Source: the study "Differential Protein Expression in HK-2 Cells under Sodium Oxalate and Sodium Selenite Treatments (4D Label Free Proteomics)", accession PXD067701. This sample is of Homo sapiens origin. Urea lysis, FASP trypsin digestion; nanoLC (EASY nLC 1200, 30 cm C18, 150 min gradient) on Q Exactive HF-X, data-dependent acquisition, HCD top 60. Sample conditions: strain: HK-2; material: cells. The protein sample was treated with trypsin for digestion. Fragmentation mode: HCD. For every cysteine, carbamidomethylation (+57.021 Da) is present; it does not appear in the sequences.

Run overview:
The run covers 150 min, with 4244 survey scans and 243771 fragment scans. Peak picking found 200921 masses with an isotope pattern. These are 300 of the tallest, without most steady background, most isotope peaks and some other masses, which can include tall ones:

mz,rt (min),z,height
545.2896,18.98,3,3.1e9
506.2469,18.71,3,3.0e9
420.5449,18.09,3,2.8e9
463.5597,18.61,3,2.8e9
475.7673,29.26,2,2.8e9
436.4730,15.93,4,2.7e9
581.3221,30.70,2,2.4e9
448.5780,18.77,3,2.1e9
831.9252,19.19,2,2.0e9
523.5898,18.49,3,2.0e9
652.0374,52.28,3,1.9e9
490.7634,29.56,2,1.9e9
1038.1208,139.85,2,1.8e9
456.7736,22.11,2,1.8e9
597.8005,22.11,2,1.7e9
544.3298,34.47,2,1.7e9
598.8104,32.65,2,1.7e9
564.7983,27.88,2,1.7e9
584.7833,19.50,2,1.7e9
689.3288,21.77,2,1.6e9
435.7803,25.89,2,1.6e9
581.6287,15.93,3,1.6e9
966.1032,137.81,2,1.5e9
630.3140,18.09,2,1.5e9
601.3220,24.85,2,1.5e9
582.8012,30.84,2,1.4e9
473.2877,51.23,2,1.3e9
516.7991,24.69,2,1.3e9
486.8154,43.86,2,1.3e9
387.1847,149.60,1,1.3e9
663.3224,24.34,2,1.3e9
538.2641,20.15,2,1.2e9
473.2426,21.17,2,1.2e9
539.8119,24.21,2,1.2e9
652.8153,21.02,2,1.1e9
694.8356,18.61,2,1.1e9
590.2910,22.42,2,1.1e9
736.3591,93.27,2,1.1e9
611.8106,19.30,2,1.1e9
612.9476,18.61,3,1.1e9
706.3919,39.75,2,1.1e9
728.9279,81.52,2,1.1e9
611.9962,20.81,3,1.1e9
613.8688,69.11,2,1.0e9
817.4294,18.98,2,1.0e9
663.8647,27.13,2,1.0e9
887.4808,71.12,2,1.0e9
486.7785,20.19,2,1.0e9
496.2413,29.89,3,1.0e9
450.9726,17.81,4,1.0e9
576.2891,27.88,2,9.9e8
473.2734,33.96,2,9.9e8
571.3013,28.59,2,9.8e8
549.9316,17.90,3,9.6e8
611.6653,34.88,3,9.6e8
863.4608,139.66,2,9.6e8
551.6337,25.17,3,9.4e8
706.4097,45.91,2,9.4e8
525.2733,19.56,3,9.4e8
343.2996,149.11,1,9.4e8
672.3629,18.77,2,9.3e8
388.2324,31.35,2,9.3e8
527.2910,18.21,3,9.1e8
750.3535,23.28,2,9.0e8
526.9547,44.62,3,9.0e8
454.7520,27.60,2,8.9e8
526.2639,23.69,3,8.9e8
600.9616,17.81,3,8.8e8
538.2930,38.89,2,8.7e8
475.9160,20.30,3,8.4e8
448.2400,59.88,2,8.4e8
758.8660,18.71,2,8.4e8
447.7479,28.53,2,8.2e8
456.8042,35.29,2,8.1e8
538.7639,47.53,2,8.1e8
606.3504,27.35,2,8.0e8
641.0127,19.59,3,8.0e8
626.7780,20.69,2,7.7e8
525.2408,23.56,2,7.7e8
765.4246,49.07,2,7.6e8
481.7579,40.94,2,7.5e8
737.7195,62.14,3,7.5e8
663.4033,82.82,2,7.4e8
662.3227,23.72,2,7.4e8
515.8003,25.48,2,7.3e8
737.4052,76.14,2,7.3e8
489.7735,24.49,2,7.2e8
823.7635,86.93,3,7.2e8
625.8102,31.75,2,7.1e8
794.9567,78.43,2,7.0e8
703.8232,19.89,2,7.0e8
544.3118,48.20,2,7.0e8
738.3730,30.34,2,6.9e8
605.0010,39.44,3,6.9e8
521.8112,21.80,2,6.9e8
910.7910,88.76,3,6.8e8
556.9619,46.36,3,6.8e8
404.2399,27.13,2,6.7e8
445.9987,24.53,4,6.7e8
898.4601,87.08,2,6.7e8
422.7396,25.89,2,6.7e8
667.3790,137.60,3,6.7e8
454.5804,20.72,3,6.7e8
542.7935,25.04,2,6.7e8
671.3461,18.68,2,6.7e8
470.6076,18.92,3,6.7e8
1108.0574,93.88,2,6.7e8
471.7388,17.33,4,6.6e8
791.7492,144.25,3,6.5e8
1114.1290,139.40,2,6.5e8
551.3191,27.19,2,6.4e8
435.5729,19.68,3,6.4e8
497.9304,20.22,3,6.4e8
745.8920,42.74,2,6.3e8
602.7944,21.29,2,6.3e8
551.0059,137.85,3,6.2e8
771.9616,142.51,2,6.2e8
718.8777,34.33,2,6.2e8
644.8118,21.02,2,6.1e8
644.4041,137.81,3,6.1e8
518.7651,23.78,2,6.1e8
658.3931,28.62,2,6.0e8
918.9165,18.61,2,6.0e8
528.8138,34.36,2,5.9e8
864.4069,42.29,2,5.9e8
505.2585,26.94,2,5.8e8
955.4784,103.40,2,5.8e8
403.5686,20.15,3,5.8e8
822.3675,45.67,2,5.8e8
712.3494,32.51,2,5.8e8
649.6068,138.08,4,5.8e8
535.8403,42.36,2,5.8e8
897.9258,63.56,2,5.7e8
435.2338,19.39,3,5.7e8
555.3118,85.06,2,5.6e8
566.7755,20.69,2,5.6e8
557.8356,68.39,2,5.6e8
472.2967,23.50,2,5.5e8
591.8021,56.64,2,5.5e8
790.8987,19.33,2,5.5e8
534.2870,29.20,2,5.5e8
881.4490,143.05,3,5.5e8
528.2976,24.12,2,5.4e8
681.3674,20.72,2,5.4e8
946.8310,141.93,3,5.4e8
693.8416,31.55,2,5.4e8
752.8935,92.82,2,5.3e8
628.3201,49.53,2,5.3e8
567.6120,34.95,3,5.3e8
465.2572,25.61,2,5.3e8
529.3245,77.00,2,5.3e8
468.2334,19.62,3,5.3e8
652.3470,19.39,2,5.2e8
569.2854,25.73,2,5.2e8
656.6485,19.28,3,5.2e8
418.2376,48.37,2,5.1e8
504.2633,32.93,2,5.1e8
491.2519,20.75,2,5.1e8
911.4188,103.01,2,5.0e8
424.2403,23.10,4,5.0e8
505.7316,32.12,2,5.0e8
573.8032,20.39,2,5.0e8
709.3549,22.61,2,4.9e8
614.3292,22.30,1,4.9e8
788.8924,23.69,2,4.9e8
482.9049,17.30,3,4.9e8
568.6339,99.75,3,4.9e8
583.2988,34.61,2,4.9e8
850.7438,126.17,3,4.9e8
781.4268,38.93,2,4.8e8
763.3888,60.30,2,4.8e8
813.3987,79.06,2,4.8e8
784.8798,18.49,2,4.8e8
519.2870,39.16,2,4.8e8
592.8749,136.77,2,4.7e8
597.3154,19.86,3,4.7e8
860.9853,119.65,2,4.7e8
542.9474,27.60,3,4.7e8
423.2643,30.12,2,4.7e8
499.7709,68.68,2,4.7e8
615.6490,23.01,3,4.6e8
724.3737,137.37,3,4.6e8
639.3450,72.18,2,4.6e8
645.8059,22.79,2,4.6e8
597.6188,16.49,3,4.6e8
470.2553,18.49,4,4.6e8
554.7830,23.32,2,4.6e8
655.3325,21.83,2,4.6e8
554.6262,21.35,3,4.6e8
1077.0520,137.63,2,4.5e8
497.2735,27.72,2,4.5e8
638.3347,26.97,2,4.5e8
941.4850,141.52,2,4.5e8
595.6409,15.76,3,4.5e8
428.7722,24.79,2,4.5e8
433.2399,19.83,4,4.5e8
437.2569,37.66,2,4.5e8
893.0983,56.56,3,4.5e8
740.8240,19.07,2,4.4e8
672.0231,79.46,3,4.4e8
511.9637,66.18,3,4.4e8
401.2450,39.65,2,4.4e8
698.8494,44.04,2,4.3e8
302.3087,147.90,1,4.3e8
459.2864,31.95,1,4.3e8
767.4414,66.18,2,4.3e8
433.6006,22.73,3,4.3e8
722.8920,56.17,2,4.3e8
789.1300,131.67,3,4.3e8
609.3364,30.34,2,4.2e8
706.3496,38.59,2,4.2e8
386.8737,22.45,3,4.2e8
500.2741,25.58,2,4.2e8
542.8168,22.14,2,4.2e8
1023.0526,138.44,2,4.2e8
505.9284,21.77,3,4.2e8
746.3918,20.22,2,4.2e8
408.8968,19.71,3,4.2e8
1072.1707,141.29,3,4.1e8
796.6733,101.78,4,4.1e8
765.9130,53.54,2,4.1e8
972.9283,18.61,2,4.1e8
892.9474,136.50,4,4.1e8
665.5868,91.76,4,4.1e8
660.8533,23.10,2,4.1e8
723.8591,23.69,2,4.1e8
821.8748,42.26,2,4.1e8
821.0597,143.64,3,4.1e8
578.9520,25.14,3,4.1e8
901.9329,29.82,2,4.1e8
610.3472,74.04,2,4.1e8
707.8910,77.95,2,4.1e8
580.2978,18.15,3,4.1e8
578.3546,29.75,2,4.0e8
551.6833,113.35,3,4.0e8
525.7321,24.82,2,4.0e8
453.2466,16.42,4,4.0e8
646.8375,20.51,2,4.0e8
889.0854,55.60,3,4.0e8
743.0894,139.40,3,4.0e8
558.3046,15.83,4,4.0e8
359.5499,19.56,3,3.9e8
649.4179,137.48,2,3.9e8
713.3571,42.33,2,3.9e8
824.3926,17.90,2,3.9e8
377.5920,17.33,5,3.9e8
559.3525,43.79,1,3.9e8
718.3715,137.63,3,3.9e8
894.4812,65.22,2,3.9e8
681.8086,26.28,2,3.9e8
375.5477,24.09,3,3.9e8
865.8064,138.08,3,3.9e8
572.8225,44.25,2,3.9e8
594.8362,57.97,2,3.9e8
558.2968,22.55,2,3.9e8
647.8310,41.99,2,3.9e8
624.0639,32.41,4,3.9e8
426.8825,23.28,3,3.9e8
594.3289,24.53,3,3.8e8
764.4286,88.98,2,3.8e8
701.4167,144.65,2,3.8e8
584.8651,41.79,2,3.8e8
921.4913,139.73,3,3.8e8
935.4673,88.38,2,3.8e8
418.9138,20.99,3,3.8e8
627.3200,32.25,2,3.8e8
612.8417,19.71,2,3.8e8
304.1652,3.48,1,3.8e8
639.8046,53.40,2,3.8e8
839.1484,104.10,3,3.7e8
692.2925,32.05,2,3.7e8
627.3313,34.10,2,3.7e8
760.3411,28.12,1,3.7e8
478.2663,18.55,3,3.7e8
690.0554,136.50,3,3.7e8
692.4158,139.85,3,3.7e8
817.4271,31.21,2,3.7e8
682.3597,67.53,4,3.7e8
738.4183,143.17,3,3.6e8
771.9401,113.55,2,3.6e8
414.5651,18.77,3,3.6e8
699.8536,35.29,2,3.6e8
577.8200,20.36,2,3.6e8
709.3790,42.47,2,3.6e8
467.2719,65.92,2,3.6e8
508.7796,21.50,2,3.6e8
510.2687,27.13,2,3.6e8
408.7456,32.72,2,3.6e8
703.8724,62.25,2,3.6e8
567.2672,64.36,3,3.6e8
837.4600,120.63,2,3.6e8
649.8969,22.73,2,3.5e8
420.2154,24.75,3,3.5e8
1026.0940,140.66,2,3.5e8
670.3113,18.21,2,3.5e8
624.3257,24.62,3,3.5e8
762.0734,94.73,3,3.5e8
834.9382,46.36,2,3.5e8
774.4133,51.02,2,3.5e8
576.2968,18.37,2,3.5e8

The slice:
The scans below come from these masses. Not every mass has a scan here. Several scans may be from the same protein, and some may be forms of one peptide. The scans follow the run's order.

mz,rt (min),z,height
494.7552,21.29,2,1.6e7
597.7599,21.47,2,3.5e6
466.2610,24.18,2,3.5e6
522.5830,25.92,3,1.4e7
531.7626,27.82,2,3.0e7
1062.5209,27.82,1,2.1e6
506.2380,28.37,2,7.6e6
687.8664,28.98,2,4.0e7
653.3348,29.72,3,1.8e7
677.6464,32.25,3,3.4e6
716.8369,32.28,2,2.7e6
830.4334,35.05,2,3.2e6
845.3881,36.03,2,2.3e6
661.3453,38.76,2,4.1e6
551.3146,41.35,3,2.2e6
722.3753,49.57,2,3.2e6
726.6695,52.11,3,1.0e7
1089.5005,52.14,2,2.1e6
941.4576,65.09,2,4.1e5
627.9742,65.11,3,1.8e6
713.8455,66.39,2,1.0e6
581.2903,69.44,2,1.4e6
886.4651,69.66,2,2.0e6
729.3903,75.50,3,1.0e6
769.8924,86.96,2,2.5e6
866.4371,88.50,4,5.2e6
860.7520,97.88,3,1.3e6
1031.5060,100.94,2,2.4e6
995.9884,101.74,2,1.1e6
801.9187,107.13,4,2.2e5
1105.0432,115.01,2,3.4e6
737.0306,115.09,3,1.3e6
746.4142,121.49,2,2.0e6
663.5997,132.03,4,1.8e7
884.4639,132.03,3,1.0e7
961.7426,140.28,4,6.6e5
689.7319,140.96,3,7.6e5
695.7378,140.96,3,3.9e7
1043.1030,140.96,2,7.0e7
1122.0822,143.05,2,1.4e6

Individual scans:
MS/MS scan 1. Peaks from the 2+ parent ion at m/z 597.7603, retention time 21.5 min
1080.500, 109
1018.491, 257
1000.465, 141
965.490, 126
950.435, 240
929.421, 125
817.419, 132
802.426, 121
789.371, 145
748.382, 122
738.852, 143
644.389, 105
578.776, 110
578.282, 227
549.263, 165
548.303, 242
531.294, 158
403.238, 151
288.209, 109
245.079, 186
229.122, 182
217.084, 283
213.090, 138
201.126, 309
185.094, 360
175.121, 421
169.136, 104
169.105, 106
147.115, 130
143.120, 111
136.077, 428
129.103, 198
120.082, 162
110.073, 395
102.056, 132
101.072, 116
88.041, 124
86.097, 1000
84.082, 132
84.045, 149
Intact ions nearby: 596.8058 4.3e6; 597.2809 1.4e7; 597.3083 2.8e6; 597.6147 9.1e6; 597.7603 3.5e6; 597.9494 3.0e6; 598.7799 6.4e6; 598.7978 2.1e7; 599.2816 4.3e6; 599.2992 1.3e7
Fragment ions: -
Match: no peptide assigned

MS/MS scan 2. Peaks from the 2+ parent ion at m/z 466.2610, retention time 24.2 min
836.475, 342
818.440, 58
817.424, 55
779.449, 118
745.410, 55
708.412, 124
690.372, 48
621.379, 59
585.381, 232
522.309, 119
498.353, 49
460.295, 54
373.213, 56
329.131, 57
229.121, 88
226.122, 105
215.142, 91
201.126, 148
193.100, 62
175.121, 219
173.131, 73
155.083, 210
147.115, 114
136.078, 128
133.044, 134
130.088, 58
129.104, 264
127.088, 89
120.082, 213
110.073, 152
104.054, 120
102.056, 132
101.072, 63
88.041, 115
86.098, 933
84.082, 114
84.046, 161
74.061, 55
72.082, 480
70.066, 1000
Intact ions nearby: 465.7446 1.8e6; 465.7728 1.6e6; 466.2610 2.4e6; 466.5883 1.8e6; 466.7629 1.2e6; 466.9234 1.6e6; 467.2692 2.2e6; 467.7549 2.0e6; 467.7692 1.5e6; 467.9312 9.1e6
Fragment ions:
m/z 70.066: imm(P)
m/z 72.082: imm(V)
m/z 86.098: imm(L/I)
m/z 133.044: imm(C(cam))
m/z 175.121: y1+
m/z 329.131: b3-H2O+
m/z 585.381: y5+
m/z 745.410: y6+
Match: VSCPLLSR
How sure: weak
Protein: Epidermal growth factor receptor kinase substrate 8-like protein 2 (EPS8L2, Q9H6S3), if the peptide is right

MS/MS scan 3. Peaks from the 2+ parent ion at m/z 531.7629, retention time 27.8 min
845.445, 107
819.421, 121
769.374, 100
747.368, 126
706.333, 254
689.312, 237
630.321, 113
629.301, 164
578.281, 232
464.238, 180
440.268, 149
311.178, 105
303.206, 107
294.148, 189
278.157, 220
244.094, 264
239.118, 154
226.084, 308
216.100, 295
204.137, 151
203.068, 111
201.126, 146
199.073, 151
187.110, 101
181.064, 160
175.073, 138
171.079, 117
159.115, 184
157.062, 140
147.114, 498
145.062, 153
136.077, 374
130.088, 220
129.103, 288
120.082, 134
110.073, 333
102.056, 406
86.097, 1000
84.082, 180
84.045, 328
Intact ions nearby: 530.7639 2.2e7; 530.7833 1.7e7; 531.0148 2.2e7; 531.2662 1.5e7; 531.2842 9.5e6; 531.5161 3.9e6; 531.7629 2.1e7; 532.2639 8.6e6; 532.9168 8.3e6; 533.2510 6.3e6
Fragment ions:
m/z 84.045: imm(E-H2O)
m/z 84.082: imm(K-NH3)
m/z 86.097: imm(L/I)
m/z 102.056: a1+
m/z 129.103: y1-H2O+
m/z 130.088: y1-NH3+
m/z 147.114: y1+
m/z 216.100: a2+
m/z 226.084: b2-H2O+
m/z 244.094: b2+
m/z 278.157: y2+
m/z 464.238: y3+
m/z 578.281: y4+
m/z 689.312: y5-NH3+
m/z 706.333: y5+
m/z 819.421: y6+
Match: ENIQNWMK
How sure: very strong
Protein: Ras-related protein Rab-13 (RAB13, P51153)

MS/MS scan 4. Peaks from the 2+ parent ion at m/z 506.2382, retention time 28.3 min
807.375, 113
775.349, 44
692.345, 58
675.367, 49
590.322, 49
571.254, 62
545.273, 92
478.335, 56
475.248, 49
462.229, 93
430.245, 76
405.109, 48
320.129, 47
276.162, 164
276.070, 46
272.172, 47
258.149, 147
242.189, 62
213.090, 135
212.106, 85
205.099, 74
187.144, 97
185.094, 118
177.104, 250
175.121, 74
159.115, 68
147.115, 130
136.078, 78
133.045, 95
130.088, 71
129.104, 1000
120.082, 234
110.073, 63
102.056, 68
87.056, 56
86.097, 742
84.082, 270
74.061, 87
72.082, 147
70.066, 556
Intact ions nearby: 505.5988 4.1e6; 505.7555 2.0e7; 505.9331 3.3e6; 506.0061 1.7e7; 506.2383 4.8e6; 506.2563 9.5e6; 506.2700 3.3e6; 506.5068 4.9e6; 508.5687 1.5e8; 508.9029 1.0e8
Fragment ions:
m/z 70.066: imm(P)
m/z 74.061: imm(T)
m/z 120.082: imm(F)
m/z 175.121: y1+
m/z 177.104: a2+
m/z 205.099: b2+
m/z 272.172: y2+
m/z 320.129: b3+
m/z 430.245: y4+
m/z 545.273: y5+
m/z 692.345: y6+
m/z 807.375: y7+
Match: GFDFDGTPR
How sure: strong
Protein: Proteasome subunit alpha type-7 (PSMA7, O14818)

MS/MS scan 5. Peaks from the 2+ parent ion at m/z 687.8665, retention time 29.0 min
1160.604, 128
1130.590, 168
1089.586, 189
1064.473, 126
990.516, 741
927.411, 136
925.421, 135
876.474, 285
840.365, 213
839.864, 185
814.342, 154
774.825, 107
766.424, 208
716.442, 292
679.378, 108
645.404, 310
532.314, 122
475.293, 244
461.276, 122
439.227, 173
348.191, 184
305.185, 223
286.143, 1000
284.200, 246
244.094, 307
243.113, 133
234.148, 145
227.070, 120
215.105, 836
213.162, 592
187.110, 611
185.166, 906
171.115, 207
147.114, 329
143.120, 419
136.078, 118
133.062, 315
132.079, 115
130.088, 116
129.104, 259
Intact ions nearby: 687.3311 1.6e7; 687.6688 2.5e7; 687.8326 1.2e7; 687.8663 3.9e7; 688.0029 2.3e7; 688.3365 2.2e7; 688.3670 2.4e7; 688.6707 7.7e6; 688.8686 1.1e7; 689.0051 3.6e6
Fragment ions:
m/z 129.104: y1-H2O+
m/z 130.088: y1-NH3+
m/z 143.120: int VA-CO
m/z 147.114: y1+
m/z 171.115: int VA
m/z 187.110: a2+
m/z 215.105: b2+
m/z 234.148: y2+
m/z 284.200: int IAV
m/z 286.143: b3+
m/z 305.185: y3+
m/z 475.293: y5+
m/z 645.404: y7+
m/z 716.442: y8+
m/z 876.474: y9+
m/z 990.516: y10+
m/z 1089.586: y11+
Match: DVAVNCAGIAVASK
How sure: very strong
Protein: 3-hydroxyacyl-CoA dehydrogenase type-2 (HSD17B10, Q99714)

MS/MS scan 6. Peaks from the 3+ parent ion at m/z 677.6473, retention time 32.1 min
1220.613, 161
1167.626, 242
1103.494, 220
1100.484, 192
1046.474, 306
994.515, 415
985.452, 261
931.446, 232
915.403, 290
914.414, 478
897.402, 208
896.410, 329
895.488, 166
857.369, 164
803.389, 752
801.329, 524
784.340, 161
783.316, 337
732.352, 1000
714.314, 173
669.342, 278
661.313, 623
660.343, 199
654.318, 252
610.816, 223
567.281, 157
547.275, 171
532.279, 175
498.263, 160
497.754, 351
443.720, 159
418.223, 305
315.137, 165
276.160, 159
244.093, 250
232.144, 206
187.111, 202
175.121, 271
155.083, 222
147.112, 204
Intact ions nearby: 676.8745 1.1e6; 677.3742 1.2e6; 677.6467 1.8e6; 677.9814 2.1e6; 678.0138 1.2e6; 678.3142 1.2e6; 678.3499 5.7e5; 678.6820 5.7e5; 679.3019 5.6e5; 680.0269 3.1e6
Fragment ions:
m/z 175.121: y1+
m/z 232.144: y2+
m/z 418.223: y3+
m/z 547.275: y4+
m/z 661.313: y5+
m/z 732.352: y6+
m/z 783.316: b8-H2O+
m/z 801.329: b8+
m/z 803.389: y7+
m/z 896.410: b9-H2O+
m/z 914.414: b9+
m/z 931.446: y8+
m/z 985.452: b10+
m/z 1046.474: y9+
m/z 1100.484: b11+
Match: FGHGAEDSLADQAANEWGR
How sure: very strong
Protein: Serum amyloid A-1 protein (SAA1, P0DJI8)

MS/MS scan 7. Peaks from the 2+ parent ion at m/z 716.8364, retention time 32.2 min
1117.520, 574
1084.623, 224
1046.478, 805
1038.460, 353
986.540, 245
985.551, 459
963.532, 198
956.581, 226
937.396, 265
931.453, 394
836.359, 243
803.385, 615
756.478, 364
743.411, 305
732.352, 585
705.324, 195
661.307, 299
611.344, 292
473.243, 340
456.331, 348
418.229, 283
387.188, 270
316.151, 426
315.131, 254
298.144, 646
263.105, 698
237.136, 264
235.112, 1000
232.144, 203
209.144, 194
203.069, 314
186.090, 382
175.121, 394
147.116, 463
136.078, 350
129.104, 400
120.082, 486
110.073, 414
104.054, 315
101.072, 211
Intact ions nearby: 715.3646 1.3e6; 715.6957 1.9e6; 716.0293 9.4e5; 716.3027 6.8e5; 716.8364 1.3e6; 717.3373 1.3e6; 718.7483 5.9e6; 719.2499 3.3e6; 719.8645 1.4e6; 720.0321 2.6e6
Against scan 6, the neutral mass is about 598.26 Da lighter. The two peak together, so the shorter may have broken off the longer in the ion source. Recurring here: scan 6's y1+, y2+, y3+, y5+, y6+, y7+, y8+ and y9+. Moved by the same mass: scan 6's b8+ to 203.069 (b2+ here), b9+ to 316.151 (b3+ here), b10+ to 387.188 (b4+ here).
Fragment ions:
m/z 101.072: imm(Q)
m/z 175.121: y1+
m/z 203.069: b2+
m/z 232.144: y2+
m/z 298.144: b3-H2O+
m/z 316.151: b3+
m/z 387.188: b4+
m/z 418.229: y3+
m/z 661.307: y5+
m/z 732.352: y6+
m/z 803.385: y7+
m/z 931.453: y8+
m/z 1046.478: y9+
m/z 1117.520: y10+
Match: DSLADQAANEWGR
How sure: very strong
Protein: Serum amyloid A-1 protein (SAA1, P0DJI8)

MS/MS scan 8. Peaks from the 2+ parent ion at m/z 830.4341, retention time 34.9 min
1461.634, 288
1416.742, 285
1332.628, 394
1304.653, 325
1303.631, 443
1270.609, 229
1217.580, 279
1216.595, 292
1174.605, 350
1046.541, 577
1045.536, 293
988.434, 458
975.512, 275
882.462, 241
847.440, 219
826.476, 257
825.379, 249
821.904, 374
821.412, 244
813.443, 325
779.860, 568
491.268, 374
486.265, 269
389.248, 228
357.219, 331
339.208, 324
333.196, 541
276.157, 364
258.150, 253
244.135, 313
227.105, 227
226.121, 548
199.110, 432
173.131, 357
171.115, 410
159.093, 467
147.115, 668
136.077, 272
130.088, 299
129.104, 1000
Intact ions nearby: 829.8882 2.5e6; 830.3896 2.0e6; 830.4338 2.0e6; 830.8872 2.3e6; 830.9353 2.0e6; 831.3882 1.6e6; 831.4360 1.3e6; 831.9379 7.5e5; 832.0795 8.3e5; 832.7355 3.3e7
Fragment ions:
m/z 129.104: y1-H2O+
m/z 130.088: y1-NH3+
m/z 147.115: y1+
m/z 159.093: imm(W)
m/z 226.121: b2-H2O+
m/z 227.105: b2-NH3+
m/z 244.135: b2+
m/z 333.196: y2+
m/z 339.208: b3-H2O+
m/z 357.219: b3+
m/z 486.265: b4+
m/z 491.268: y4+
m/z 847.440: y7+
m/z 975.512: y8+
m/z 1046.541: y9+
m/z 1174.605: y10+
m/z 1303.631: y11+
m/z 1416.742: y12+
Match: DKLEQAQNELSAWK
How sure: very strong
Protein: Pre-mRNA-splicing regulator WTAP (WTAP, Q15007)

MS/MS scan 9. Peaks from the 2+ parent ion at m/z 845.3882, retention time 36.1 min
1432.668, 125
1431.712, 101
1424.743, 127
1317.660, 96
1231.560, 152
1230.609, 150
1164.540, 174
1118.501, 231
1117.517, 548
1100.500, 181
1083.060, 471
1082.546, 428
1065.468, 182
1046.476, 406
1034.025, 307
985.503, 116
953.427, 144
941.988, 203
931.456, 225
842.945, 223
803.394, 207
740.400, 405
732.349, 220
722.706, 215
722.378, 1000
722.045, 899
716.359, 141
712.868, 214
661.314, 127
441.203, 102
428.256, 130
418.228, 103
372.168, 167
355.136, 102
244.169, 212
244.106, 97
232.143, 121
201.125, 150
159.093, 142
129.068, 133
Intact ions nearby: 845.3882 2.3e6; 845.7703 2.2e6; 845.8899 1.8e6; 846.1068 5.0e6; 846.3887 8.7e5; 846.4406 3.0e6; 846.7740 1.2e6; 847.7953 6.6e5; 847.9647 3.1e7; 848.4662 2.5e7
Against scan 7, this peptide measures about 257.10 Da heavier. The peaks in common include that scan's y2+, y3+, y5+, y6+, y7+, y8+, y9+ and y10+.
Fragment ions:
m/z 129.068: b2+
m/z 159.093: imm(W)
m/z 232.143: y2+
m/z 355.136: b4-H2O+
m/z 418.228: y3+
m/z 661.314: y5+
m/z 732.349: y6+
m/z 803.394: y7+
m/z 931.456: y8+
m/z 1046.476: y9+
m/z 1100.500: y10-NH3+
m/z 1117.517: y10+
m/z 1230.609: y11+
m/z 1317.660: y12+
m/z 1432.668: y13+
Match: GAEDSLADQAANEWGR
How sure: very strong
Protein: Serum amyloid A-1 protein (SAA1, P0DJI8)

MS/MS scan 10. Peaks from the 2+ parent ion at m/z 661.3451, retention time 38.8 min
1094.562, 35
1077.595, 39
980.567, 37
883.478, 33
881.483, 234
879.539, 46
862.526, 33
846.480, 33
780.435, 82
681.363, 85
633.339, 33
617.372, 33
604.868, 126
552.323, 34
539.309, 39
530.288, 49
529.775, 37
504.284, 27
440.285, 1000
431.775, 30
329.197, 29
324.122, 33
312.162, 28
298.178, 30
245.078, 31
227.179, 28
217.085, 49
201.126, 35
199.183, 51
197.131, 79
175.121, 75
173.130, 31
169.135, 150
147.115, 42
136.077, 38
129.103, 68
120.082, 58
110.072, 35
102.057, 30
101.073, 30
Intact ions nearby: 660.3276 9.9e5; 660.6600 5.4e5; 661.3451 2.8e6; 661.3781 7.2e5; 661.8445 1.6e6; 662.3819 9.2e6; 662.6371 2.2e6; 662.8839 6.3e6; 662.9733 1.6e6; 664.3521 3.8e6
Fragment ions:
m/z 102.057: a1+
m/z 136.077: imm(Y)
m/z 175.121: y1+
m/z 217.085: a2+
m/z 245.078: b2+
m/z 298.178: int PVT
m/z 324.122: b3-H2O+
m/z 539.309: y9++
m/z 552.323: y4+
m/z 681.363: y5+
m/z 780.435: y6+
m/z 881.483: y7+
m/z 980.567: y8+
m/z 1077.595: y9+
Match: EDPVTVEYITR
How sure: very strong
Protein: Proteasome subunit alpha type-7 (PSMA7, O14818) (or a close relative)

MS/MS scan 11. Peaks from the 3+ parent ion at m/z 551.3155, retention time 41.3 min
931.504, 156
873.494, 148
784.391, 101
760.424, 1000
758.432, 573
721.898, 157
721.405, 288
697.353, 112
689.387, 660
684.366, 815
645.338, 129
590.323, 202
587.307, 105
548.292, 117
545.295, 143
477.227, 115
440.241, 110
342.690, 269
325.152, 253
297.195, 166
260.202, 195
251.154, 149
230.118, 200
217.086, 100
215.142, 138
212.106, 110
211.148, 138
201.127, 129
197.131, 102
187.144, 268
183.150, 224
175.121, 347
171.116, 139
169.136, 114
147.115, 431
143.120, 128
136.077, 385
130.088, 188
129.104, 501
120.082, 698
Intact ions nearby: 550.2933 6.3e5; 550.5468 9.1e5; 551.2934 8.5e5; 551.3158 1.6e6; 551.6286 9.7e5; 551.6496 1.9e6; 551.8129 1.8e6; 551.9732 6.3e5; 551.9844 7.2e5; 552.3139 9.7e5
Fragment ions:
m/z 120.082: imm(F)
m/z 175.121: y1+
m/z 183.150: a2+
m/z 211.148: b2+
m/z 212.106: y3-NH3++
m/z 342.690: y5++
m/z 440.241: y3+
m/z 545.295: parent-H2O+++
m/z 548.292: int PPQGPA
m/z 587.307: y4+
m/z 590.323: b6+
m/z 684.366: y5+
m/z 721.405: y13++
m/z 758.432: b8+
Match: LPPPQGPAPIPFQHR
How sure: very strong
Protein: Epidermal growth factor receptor kinase substrate 8-like protein 2 (EPS8L2, Q9H6S3)

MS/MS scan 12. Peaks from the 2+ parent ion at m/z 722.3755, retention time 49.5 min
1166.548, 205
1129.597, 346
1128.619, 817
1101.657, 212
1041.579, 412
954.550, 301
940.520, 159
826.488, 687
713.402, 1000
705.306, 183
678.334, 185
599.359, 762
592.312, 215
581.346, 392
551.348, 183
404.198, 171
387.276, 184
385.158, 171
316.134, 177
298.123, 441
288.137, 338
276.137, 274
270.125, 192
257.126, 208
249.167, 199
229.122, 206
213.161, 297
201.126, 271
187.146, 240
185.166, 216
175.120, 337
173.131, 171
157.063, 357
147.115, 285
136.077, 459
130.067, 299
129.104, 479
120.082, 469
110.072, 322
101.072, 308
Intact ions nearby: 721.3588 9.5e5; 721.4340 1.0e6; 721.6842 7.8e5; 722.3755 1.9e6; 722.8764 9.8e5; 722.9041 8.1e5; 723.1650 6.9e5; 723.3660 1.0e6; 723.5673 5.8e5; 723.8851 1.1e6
Fragment ions:
m/z 101.072: imm(Q)
m/z 175.120: y1+
m/z 185.166: int LV-CO
m/z 201.126: int DL-CO
m/z 213.161: int LV
m/z 229.122: int DL
m/z 288.137: a2+
m/z 298.123: b2-H2O+
m/z 316.134: b2+
m/z 385.158: b3-H2O+
m/z 387.276: y3+
m/z 581.346: y5-H2O+
m/z 599.359: y5+
m/z 713.402: y6+
m/z 826.488: y7+
m/z 954.550: y8+
m/z 1041.579: y9+
m/z 1128.619: y10+
Match: EWSSQINPDLVR
How sure: very strong
Protein: Glutamate--cysteine ligase regulatory subunit (GCLM, P48507)

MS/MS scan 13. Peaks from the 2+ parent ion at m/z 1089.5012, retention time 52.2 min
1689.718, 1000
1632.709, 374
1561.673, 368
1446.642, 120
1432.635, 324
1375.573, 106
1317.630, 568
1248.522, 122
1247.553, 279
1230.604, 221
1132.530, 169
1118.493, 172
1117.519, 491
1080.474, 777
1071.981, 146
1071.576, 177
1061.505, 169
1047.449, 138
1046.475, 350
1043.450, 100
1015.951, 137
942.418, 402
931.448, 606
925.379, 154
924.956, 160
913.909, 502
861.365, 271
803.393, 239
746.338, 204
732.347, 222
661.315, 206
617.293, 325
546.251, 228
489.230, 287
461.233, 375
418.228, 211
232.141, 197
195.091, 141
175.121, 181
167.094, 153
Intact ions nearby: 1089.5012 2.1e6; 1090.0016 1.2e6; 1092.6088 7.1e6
Relative to scan 6, the neutral mass is about 147.07 Da heavier. Shared peaks include scan 6's y1+, y2+, y3+, y5+, y6+, y7+, y8+ and y9+. Shifted by that mass: that scan's b10+ to 1132.530 (b11+ here), b11+ to 1247.553 (b12+ here).
Fragment ions:
m/z 167.094: int GH-CO
m/z 175.121: y1+
m/z 195.091: int GH
m/z 232.141: y2+
m/z 418.228: y3+
m/z 461.233: a4+
m/z 489.230: b4+
m/z 546.251: b5+
m/z 617.293: b6+
m/z 661.315: y5+
m/z 732.347: y6+
m/z 746.338: b7+
m/z 803.393: y7+
m/z 861.365: b8+
m/z 913.909: y17++
m/z 931.448: y8+
m/z 942.418: y18++
m/z 1015.951: y19++
m/z 1043.450: b10-H2O+
m/z 1046.475: y9+
m/z 1080.474: parent-H2O++
m/z 1117.519: y10+
m/z 1132.530: b11+
m/z 1230.604: y11+
m/z 1247.553: b12+
m/z 1317.630: y12+
m/z 1375.573: b13+
m/z 1432.635: y13+
m/z 1446.642: b14+
m/z 1561.673: y14+
m/z 1632.709: y15+
m/z 1689.718: y16+
Match: FFGHGAEDSLADQAANEWGR
How sure: very strong
Protein: Serum amyloid A-1 protein (SAA1, P0DJI8)

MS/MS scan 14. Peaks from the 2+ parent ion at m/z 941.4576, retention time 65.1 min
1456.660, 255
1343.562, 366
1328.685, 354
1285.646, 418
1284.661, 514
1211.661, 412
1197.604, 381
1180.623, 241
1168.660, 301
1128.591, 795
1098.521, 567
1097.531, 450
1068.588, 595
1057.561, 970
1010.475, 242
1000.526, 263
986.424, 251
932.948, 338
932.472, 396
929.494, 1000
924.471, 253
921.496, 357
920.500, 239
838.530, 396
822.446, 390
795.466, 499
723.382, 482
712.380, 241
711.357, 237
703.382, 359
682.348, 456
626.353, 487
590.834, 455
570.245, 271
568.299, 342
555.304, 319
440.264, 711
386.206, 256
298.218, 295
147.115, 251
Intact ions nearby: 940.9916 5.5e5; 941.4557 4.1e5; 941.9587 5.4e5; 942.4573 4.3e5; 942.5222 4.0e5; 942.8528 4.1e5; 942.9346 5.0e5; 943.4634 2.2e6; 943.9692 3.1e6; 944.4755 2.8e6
Fragment ions:
m/z 711.357: y13++
m/z 723.382: y7+
m/z 822.446: y8+
m/z 932.948: parent-NH3++
m/z 1068.588: y10+
m/z 1180.623: y11-NH3+
m/z 1197.604: y11+
m/z 1284.661: y12+
Match: MAEEHSEFVVGFISGSR
How sure: strong
Protein: Uridine 5'-monophosphate synthase (UMPS, P11172)

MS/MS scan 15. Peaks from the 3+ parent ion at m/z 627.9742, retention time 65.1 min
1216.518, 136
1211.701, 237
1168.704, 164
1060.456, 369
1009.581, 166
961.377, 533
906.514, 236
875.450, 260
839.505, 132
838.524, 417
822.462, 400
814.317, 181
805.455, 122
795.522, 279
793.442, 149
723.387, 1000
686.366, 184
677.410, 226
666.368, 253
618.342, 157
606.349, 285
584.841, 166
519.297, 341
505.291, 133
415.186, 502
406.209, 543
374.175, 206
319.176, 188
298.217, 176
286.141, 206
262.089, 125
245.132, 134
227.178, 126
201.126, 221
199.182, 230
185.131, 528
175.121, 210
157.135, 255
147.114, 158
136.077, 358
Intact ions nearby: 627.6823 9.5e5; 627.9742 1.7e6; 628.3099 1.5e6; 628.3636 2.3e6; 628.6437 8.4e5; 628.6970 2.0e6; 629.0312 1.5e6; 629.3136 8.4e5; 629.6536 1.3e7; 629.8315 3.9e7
Fragment ions:
m/z 175.121: y1+
m/z 245.132: y2-NH3+
m/z 319.176: y3+
m/z 406.209: y4+
m/z 519.297: y5+
m/z 666.368: y6+
m/z 723.387: y7+
m/z 814.317: b7+
m/z 822.462: y8+
m/z 961.377: b8+
m/z 1060.456: b9+
Match: MAEEHSEFVVGFISGSR
How sure: very strong
Protein: Uridine 5'-monophosphate synthase (UMPS, P11172)

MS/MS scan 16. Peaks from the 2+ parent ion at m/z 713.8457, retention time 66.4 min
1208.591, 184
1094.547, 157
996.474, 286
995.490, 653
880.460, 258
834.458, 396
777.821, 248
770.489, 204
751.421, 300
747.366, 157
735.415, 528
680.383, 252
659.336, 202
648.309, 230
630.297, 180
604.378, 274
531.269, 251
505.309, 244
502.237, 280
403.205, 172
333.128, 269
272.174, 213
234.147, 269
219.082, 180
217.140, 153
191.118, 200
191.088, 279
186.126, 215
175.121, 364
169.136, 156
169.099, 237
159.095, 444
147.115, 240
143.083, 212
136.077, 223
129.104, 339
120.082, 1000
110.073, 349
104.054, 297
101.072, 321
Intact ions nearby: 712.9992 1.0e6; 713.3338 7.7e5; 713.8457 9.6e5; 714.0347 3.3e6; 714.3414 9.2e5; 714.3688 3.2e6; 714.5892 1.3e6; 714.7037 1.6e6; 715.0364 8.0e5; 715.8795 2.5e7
Fragment ions:
m/z 104.054: imm(M)
m/z 120.082: imm(F)
m/z 175.121: y1+
m/z 191.088: a2+
m/z 219.082: b2+
m/z 333.128: b3+
m/z 680.383: y6+
m/z 751.421: y7+
m/z 880.460: y8+
m/z 995.490: y9+
m/z 1094.547: y10+
m/z 1208.591: y11+
Match: SMNVDEAFSSLAR
How sure: very strong
Protein: Ras-related protein Rab-13 (RAB13, P51153)

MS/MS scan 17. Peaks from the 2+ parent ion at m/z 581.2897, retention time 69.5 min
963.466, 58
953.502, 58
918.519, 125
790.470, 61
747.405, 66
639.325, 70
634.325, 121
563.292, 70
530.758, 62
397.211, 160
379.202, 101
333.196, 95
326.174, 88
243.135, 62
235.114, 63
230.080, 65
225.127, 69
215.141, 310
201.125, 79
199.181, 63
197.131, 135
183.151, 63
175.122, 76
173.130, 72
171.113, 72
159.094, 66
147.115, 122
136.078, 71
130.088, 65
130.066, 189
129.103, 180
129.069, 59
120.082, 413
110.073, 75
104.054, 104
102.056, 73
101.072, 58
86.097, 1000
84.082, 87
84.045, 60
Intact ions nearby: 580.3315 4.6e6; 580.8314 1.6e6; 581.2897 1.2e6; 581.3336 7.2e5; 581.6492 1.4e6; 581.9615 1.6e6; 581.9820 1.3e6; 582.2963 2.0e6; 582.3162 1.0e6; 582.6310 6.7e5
Fragment ions:
m/z 84.082: imm(K-NH3)
m/z 86.097: imm(L/I)
m/z 129.103: y1-H2O+
m/z 130.088: y1-NH3+
m/z 147.115: y1+
m/z 159.094: imm(W)
m/z 171.113: a2+
m/z 333.196: y2+
m/z 530.758: y8++
m/z 963.466: y7+
Match: TPTDLWDWK
How sure: moderate
Protein: Ribonucleoside-diphosphate reductase large subunit (RRM1, P23921), if the peptide is right

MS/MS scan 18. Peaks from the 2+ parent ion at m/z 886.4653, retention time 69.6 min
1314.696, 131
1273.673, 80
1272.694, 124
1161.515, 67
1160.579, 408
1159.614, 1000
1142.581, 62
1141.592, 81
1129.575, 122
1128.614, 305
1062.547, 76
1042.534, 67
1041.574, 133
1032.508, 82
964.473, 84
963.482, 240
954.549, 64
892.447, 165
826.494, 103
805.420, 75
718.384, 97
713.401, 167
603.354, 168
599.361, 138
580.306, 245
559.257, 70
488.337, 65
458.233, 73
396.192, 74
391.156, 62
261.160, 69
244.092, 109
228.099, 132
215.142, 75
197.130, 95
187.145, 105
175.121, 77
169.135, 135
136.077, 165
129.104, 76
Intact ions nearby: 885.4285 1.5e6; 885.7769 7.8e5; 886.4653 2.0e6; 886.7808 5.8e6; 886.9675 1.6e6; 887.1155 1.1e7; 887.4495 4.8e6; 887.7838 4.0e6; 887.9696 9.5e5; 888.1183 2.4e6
Compared with scan 12, the neutral mass is about 328.18 Da heavier. Recurring here: that scan's y1+, y5+, y6+, y7+, y8+, y9+ and y10+.
Fragment ions:
m/z 175.121: y1+
m/z 187.145: a2+
m/z 197.130: b2-H2O+
m/z 215.142: b2+
m/z 458.233: b4+
m/z 599.361: y5+
m/z 713.401: y6+
m/z 826.494: y7+
m/z 954.549: y8+
m/z 1041.574: y9+
m/z 1128.614: y10+
m/z 1314.696: y11+
Match: TLNEWSSQINPDLVR
How sure: very strong
Protein: Glutamate--cysteine ligase regulatory subunit (GCLM, P48507)

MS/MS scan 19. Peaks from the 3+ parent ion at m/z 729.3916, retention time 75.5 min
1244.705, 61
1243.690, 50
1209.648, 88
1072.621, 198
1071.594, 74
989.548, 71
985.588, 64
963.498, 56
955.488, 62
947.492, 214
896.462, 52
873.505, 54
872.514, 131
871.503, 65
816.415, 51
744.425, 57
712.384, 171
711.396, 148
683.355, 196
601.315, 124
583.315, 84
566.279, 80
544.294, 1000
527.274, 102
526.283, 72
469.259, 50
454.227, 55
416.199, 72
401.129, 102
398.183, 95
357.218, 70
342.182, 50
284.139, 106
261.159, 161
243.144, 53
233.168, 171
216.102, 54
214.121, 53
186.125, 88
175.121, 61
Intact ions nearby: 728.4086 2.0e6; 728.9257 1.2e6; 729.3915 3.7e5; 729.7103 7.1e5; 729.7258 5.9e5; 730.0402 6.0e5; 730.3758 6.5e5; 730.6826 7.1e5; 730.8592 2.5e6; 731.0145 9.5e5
Fragment ions: -
Match: no peptide assigned

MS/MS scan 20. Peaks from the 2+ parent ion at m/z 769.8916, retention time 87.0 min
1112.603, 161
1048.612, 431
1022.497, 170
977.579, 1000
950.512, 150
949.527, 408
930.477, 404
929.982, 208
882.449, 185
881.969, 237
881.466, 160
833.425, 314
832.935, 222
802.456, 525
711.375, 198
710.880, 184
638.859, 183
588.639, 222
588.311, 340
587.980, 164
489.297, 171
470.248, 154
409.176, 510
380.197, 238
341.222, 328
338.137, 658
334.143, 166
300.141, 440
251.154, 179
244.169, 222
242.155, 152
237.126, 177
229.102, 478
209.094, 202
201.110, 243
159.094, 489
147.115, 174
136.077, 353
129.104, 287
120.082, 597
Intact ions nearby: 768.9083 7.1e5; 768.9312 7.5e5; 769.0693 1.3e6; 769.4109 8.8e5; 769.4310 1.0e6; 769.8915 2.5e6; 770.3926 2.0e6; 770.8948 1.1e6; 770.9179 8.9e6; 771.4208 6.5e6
Fragment ions:
m/z 120.082: imm(F)
m/z 136.077: imm(Y)
m/z 147.115: y1+
m/z 159.094: imm(W)
m/z 209.094: b2-H2O+
m/z 338.137: b3-H2O+
m/z 409.176: b4-H2O+
m/z 802.456: y7+
m/z 949.527: y8+
Match: EPEAYFPSWVVSK
How sure: moderate
Protein: FERM domain-containing protein 6 (FRMD6, Q96NE9), if the peptide is right

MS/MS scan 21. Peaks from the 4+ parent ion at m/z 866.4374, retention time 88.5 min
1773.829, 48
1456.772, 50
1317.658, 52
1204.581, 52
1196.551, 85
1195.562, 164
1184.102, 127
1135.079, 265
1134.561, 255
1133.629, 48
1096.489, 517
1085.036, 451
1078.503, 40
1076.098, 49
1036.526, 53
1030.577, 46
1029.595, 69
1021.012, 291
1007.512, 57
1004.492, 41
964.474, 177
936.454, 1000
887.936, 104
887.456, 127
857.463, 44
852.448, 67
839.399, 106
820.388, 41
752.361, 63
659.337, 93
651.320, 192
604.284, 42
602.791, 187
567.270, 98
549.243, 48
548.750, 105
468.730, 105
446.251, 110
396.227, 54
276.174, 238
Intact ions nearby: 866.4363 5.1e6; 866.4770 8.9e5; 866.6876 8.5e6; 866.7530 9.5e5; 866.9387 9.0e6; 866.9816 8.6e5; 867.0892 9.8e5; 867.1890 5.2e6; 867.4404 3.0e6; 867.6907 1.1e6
Fragment ions: -
Match: not identified

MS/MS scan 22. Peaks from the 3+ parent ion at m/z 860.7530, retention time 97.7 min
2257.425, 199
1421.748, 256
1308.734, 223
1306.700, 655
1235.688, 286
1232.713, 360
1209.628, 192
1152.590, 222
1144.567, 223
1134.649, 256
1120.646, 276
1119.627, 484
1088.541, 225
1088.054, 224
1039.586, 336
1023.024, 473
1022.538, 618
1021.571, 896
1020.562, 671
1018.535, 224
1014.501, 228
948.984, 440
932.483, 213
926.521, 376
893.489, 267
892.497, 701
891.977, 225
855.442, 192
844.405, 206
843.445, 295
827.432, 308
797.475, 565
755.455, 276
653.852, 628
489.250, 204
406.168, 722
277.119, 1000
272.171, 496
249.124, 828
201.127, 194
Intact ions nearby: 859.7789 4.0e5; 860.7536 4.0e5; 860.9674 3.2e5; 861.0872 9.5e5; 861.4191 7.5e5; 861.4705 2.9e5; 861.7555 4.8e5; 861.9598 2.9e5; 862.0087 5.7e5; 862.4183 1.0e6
Fragment ions:
m/z 249.124: a2+
m/z 272.171: y2+
m/z 277.119: b2+
m/z 406.168: b3+
m/z 755.455: y6+
m/z 827.432: y13++
m/z 892.497: y7+
m/z 948.984: y15++
m/z 1020.562: y8+
m/z 1119.627: y9+
m/z 1232.713: y10+
Match: FEEMFNENCFLVQHEQILPR
How sure: very strong
Protein: Zinc finger protein 460 (ZNF460, Q14592)

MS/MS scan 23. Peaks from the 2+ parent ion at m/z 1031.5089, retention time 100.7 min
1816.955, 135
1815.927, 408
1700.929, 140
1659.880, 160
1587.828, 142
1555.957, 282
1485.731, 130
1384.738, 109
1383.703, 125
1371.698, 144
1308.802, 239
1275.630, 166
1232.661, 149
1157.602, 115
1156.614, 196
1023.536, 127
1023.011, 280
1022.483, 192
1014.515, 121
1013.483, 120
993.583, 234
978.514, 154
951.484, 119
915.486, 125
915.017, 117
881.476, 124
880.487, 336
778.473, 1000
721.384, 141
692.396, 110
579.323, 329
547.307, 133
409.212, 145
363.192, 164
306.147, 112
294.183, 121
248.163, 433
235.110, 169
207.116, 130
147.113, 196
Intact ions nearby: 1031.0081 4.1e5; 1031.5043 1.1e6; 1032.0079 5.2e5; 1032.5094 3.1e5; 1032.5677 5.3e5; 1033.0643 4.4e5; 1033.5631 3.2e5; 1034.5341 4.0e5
Fragment ions:
m/z 147.113: y1+
m/z 294.183: y2+
m/z 409.212: y3+
m/z 579.323: y5+
m/z 692.396: y6+
m/z 880.487: y8+
m/z 1022.483: parent-H2O++
m/z 1156.614: y10+
m/z 1371.698: y12+
m/z 1485.731: y13+
Match: AEDNFNNTYISTIGIDFK
How sure: very strong
Protein: Ras-related protein Rab-13 (RAB13, P51153)

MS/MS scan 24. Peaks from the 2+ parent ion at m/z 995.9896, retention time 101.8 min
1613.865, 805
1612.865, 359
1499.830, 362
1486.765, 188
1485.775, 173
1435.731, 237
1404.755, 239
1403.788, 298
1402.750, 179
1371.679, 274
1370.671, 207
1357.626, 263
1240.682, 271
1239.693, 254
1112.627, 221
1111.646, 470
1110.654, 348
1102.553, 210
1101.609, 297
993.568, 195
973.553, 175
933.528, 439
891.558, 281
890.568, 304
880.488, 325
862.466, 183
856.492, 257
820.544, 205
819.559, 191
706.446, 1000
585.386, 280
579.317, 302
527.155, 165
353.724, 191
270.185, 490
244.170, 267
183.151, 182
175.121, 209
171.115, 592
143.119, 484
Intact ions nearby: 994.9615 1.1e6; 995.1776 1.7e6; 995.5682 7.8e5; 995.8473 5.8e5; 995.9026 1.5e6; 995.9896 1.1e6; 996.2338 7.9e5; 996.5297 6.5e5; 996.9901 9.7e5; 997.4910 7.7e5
Fragment ions:
m/z 579.317: y5+
m/z 862.466: y8-H2O+
m/z 880.488: y8+
m/z 993.568: y9+
m/z 1485.775: y13+
Match: EDNFNNTYISTIGIDFK
How sure: moderate
Protein: Ras-related protein Rab-13 (RAB13, P51153), if the peptide is right

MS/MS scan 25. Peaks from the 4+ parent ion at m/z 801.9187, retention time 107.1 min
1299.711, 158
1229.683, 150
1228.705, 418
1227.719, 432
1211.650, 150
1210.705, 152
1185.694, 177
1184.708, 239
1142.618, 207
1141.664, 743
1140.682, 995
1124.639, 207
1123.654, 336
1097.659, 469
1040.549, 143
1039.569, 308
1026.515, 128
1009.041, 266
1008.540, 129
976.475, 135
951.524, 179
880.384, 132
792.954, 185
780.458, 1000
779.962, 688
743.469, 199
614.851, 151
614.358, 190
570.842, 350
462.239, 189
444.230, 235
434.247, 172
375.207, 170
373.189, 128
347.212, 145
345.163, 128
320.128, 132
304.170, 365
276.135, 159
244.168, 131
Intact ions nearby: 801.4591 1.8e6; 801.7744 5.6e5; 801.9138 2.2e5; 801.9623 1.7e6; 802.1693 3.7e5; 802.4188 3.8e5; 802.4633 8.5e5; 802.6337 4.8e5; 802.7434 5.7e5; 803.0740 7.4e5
Fragment ions:
m/z 244.168: y2+
m/z 462.239: y8-NH3++
m/z 976.475: b17++
Match: CGHLTADVQVFPRPEPFVVDEEIDPIPK
How sure: weak
Protein: Integrator complex subunit 14 (INTS14, Q96SY0), if the peptide is right

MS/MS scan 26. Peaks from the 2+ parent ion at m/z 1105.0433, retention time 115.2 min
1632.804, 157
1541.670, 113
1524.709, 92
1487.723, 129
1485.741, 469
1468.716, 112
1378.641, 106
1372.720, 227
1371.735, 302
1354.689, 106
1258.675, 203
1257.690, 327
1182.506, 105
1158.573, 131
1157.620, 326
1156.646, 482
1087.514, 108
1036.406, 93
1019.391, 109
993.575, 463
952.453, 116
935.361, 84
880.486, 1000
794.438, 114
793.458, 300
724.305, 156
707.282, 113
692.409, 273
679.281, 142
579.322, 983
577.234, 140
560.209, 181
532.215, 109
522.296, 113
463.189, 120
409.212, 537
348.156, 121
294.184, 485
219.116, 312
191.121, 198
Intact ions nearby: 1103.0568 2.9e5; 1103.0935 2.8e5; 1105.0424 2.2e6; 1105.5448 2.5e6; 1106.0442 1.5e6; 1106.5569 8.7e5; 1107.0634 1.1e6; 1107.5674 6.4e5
Relative to scan 23, this peptide measures about 147.07 Da heavier. Recurring here: scan 23's y2+, y3+, y5+, y6+ and y8+.
Fragment ions:
m/z 191.121: a2+
m/z 219.116: b2+
m/z 294.184: y2+
m/z 348.156: b3+
m/z 409.212: y3+
m/z 463.189: b4+
m/z 522.296: y4+
m/z 560.209: b5-NH3+
m/z 577.234: b5+
m/z 579.322: y5+
m/z 692.409: y6+
m/z 707.282: b6-NH3+
m/z 724.305: b6+
m/z 793.458: y7+
m/z 880.486: y8+
m/z 935.361: b8-NH3+
m/z 993.575: y9+
m/z 1036.406: b9-NH3+
m/z 1156.646: y10+
m/z 1257.690: y11+
m/z 1354.689: y12-NH3+
m/z 1371.735: y12+
Match: FAEDNFNNTYISTIGIDFK
How sure: very strong
Protein: Ras-related protein Rab-13 (RAB13, P51153)

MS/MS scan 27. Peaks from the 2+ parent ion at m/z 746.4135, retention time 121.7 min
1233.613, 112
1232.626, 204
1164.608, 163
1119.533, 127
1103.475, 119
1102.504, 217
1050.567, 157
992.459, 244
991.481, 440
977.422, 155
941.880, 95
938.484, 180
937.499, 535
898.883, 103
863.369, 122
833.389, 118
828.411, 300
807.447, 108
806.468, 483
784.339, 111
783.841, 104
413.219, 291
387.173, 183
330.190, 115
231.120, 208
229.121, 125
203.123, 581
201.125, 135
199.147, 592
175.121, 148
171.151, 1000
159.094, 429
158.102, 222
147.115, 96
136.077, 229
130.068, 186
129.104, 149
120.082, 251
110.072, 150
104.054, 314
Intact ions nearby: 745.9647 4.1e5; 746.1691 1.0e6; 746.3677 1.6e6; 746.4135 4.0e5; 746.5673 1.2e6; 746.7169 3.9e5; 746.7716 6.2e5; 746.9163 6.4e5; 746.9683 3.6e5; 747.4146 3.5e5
Fragment ions:
m/z 104.054: imm(M)
m/z 120.082: imm(F)
m/z 175.121: y1+
m/z 201.125: a2+
m/z 229.121: b2+
m/z 806.468: y7+
m/z 937.499: y8+
m/z 991.481: b9+
m/z 1050.567: y9+
m/z 1164.608: y10+
Match: LDVNLMGTFNVIR
How sure: very strong
Protein: 3-hydroxyacyl-CoA dehydrogenase type-2 (HSD17B10, Q99714)

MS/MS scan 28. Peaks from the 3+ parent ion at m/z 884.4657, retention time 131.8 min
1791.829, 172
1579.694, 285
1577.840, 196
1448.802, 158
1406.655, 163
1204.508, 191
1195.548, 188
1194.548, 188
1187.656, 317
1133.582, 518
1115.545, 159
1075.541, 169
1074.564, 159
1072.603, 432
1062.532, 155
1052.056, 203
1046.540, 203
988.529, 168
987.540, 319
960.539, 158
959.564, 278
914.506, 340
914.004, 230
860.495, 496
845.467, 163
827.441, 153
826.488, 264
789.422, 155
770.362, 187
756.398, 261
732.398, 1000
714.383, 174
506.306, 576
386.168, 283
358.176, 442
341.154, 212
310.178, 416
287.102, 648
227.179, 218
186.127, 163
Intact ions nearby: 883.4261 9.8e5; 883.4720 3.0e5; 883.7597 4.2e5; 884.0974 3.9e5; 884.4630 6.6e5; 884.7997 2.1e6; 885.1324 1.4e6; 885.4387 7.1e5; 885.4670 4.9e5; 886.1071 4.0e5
Fragment ions:
m/z 287.102: b3+
m/z 310.178: y2+
m/z 386.168: b4+
m/z 506.306: y4+
m/z 714.383: y6-H2O+
m/z 732.398: y6+
m/z 845.467: y14++
m/z 860.495: y7+
m/z 914.004: y15++
m/z 914.506: y15++ iso1
m/z 959.564: y8+
m/z 987.540: y16++
m/z 1052.056: y17++
m/z 1133.582: y18++
m/z 1187.656: y10+
m/z 1204.508: b10+
m/z 1579.694: b13+
m/z 1791.829: b15+
Match: GDNVYEFHLEFLDLVKPEPVYK
How sure: very strong
Protein: Very-long-chain (3R)-3-hydroxyacyl-CoA dehydratase 3 (HACD3, Q9P035)

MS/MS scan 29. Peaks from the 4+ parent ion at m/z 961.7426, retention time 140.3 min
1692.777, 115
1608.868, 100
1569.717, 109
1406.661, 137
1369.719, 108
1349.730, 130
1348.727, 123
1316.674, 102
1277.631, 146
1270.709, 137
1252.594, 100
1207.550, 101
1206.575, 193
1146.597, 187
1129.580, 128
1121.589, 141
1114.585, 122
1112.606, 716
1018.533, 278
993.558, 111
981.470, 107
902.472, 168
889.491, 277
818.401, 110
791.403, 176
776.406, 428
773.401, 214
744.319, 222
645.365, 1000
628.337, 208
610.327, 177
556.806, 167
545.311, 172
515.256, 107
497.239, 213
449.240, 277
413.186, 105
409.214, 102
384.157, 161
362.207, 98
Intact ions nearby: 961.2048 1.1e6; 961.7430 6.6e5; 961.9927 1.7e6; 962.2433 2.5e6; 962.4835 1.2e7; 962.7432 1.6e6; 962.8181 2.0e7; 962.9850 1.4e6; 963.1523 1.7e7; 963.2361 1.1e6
Fragment ions:
m/z 409.214: int PPVD
m/z 413.186: int WEP
m/z 545.311: y5+
m/z 556.806: y10++
m/z 744.319: b6+
m/z 902.472: y8+
m/z 1112.606: y10+
m/z 1406.661: b26-NH3++
Match: FHSGWEPPVDVLQEAPWEVEGLASAPIEEVSPVSR
How sure: weak
Protein: Epidermal growth factor receptor kinase substrate 8-like protein 2 (EPS8L2, Q9H6S3), if the peptide is right

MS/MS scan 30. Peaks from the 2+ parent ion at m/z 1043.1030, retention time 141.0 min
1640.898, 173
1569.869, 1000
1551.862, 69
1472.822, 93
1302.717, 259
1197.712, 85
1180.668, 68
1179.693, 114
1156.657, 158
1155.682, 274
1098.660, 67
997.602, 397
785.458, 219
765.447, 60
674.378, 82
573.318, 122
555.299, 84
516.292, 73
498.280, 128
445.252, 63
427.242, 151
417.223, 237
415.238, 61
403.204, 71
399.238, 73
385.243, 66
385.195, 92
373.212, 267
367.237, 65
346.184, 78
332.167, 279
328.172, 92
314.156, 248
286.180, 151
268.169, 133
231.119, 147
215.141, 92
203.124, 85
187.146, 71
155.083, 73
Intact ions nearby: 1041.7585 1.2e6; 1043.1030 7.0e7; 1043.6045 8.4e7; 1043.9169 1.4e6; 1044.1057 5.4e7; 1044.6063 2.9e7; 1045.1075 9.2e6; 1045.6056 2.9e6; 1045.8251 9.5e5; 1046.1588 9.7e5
Fragment ions:
m/z 155.083: int PG
m/z 187.146: int TI-CO
m/z 203.124: a2+
m/z 215.141: int TI
m/z 231.119: b2+
m/z 268.169: int PGL
m/z 286.180: int TIA
m/z 314.156: b3-H2O+
m/z 328.172: int MTI-H2O
m/z 332.167: b3+
m/z 346.184: int MTI
m/z 373.212: y3+
m/z 403.204: int FGTP
m/z 415.238: int PGLF
m/z 417.223: int MTIA
m/z 427.242: b4-H2O+
m/z 445.252: b4+
m/z 498.280: b5-H2O+
m/z 516.292: b5+
m/z 573.318: y5+
m/z 674.378: y6+
m/z 765.447: b8-H2O+
m/z 785.458: y15++
m/z 997.602: y9+
m/z 1098.660: y10+
m/z 1155.682: y11+
m/z 1302.717: y12+
m/z 1472.822: y14+
m/z 1551.862: y15-H2O+
m/z 1569.869: y15+
m/z 1640.898: y16+
Match: VMTIAPGLFGTPLLTSLPEK
How sure: very strong
Protein: 3-hydroxyacyl-CoA dehydrogenase type-2 (HSD17B10, Q99714)

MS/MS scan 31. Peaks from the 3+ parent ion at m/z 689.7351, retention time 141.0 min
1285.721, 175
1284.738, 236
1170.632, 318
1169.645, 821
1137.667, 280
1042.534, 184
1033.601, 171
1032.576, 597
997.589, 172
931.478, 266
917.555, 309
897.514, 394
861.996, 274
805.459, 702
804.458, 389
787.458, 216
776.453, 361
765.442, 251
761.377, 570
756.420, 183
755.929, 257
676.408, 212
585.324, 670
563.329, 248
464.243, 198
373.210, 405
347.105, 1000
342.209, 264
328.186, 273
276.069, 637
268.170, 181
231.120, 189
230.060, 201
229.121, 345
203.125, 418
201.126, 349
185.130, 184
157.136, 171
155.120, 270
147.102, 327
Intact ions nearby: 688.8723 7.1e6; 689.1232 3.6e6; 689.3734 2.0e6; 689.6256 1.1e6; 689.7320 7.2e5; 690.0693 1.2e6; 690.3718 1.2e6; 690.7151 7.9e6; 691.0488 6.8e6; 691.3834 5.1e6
Fragment ions:
m/z 203.125: a2+
m/z 231.120: b2+
m/z 373.210: y3+
m/z 765.442: b8-H2O+
m/z 776.453: y15++
m/z 787.458: y7+
m/z 997.589: y9+
m/z 1137.667: y11+
m/z 1284.738: y12+
Match: VMTIAPGLFGT[Dehydrated]PLLTSLPEK
How sure: very weak
Protein: 3-hydroxyacyl-CoA dehydrogenase type-2 (HSD17B10, Q99714), if the peptide is right

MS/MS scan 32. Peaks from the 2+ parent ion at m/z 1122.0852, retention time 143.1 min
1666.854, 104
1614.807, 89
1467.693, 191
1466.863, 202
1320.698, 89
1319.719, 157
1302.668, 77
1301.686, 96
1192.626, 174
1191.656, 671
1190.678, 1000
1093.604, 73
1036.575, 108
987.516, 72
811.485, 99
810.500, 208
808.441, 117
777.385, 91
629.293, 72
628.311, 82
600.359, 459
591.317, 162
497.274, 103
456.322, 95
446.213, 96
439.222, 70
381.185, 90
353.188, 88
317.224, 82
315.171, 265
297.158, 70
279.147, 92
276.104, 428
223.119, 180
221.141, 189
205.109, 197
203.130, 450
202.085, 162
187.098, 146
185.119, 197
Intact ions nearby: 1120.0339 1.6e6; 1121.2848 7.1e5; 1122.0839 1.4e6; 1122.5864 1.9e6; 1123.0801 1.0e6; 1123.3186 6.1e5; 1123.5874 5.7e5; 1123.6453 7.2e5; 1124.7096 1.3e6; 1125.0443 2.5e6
Fragment ions:
m/z 202.085: b2+
m/z 297.158: b3-H2O+
m/z 315.171: b3+
m/z 317.224: y3+
m/z 381.185: int EPGP
m/z 446.213: b4+
m/z 600.359: y5+
m/z 777.385: b7+
m/z 810.500: y7+
m/z 1093.604: y10+
m/z 1190.678: y11+
m/z 1319.719: y12+
Match: SNLMMSLFEPGPEPLPWLGK
How sure: very strong
Protein: Integrator complex subunit 14 (INTS14, Q96SY0)

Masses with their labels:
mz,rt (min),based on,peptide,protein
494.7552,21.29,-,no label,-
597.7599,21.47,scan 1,no label,-
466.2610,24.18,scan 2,VSCPLLSR (only a guess),"EPS8L2, if the peptide is right"
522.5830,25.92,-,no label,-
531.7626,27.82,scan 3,ENIQNWMK,RAB13
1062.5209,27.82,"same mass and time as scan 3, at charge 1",ENIQNWMK,RAB13
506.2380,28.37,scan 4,GFDFDGTPR,PSMA7
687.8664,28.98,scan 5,DVAVNCAGIAVASK,HSD17B10
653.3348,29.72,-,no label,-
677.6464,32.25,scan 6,FGHGAEDSLADQAANEWGR,SAA1
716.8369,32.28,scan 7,DSLADQAANEWGR,SAA1
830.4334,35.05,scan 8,DKLEQAQNELSAWK,WTAP
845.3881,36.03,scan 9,GAEDSLADQAANEWGR,SAA1
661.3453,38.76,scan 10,EDPVTVEYITR,PSMA7 (or a close relative)
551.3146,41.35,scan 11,LPPPQGPAPIPFQHR,EPS8L2
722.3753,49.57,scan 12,EWSSQINPDLVR,GCLM
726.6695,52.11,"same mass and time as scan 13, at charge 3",FFGHGAEDSLADQAANEWGR,SAA1
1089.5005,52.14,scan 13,FFGHGAEDSLADQAANEWGR,SAA1
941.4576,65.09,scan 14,MAEEHSEFVVGFISGSR,UMPS
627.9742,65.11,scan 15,MAEEHSEFVVGFISGSR,UMPS
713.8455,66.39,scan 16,SMNVDEAFSSLAR,RAB13
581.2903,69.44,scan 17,TPTDLWDWK (uncertain),"RRM1, if the peptide is right"
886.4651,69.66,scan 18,TLNEWSSQINPDLVR,GCLM
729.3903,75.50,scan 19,no label,-
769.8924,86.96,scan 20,EPEAYFPSWVVSK (uncertain),"FRMD6, if the peptide is right"
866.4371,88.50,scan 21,no label,-
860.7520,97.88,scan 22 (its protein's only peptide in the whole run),FEEMFNENCFLVQHEQILPR,ZNF460 (rests on one peptide)
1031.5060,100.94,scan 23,AEDNFNNTYISTIGIDFK,RAB13
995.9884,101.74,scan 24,EDNFNNTYISTIGIDFK (uncertain),"RAB13, if the peptide is right"
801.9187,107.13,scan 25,CGHLTADVQVFPRPEPFVVDEEIDPIPK (uncertain),"INTS14, if the peptide is right"
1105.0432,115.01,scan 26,FAEDNFNNTYISTIGIDFK,RAB13
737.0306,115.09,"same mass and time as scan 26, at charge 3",FAEDNFNNTYISTIGIDFK,RAB13
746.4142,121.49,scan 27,LDVNLMGTFNVIR,HSD17B10
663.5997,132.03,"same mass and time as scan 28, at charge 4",GDNVYEFHLEFLDLVKPEPVYK,HACD3
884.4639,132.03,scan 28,GDNVYEFHLEFLDLVKPEPVYK,HACD3
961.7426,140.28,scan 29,FHSGWEPPVDVLQEAPWEVEGLASAPIEEVSPVSR (uncertain),"EPS8L2, if the peptide is right"
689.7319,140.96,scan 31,VMTIAPGLFGT[Dehydrated]PLLTSLPEK (only a guess),"HSD17B10, if the peptide is right"
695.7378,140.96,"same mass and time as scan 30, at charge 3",VMTIAPGLFGTPLLTSLPEK,HSD17B10
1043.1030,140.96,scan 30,VMTIAPGLFGTPLLTSLPEK,HSD17B10
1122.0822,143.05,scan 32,SNLMMSLFEPGPEPLPWLGK,INTS14

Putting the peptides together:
- Scans 3, 16, 23 and 26: 4 peptides of Ras-related protein Rab-13 (RAB13, P51153). These scans cover residues 28-46, 97-104 and 155-167 of its 203 residues. Scan 24 may belong here too.
- Scans 4 and 10: 2 peptides of Proteasome subunit alpha type-7 (PSMA7, O14818). These scans cover residues 99-109 and 135-143 of its 248 residues. 1 of the peptides could also come from a close relative.
- Scans 5, 27 and 30: 3 peptides of 3-hydroxyacyl-CoA dehydrogenase type-2 (HSD17B10, Q99714). These scans cover residues 86-99, 118-130 and 193-212 of its 261 residues. Scan 31 may belong here too.
- Scans 6, 7, 9 and 13: 4 peptides of Serum amyloid A-1 protein (SAA1, P0DJI8). These scans cover residues 86-105 of its 122 residues.
- Scans 12 and 18: 2 peptides of Glutamate--cysteine ligase regulatory subunit (GCLM, P48507). These scans cover residues 50-64 of its 274 residues.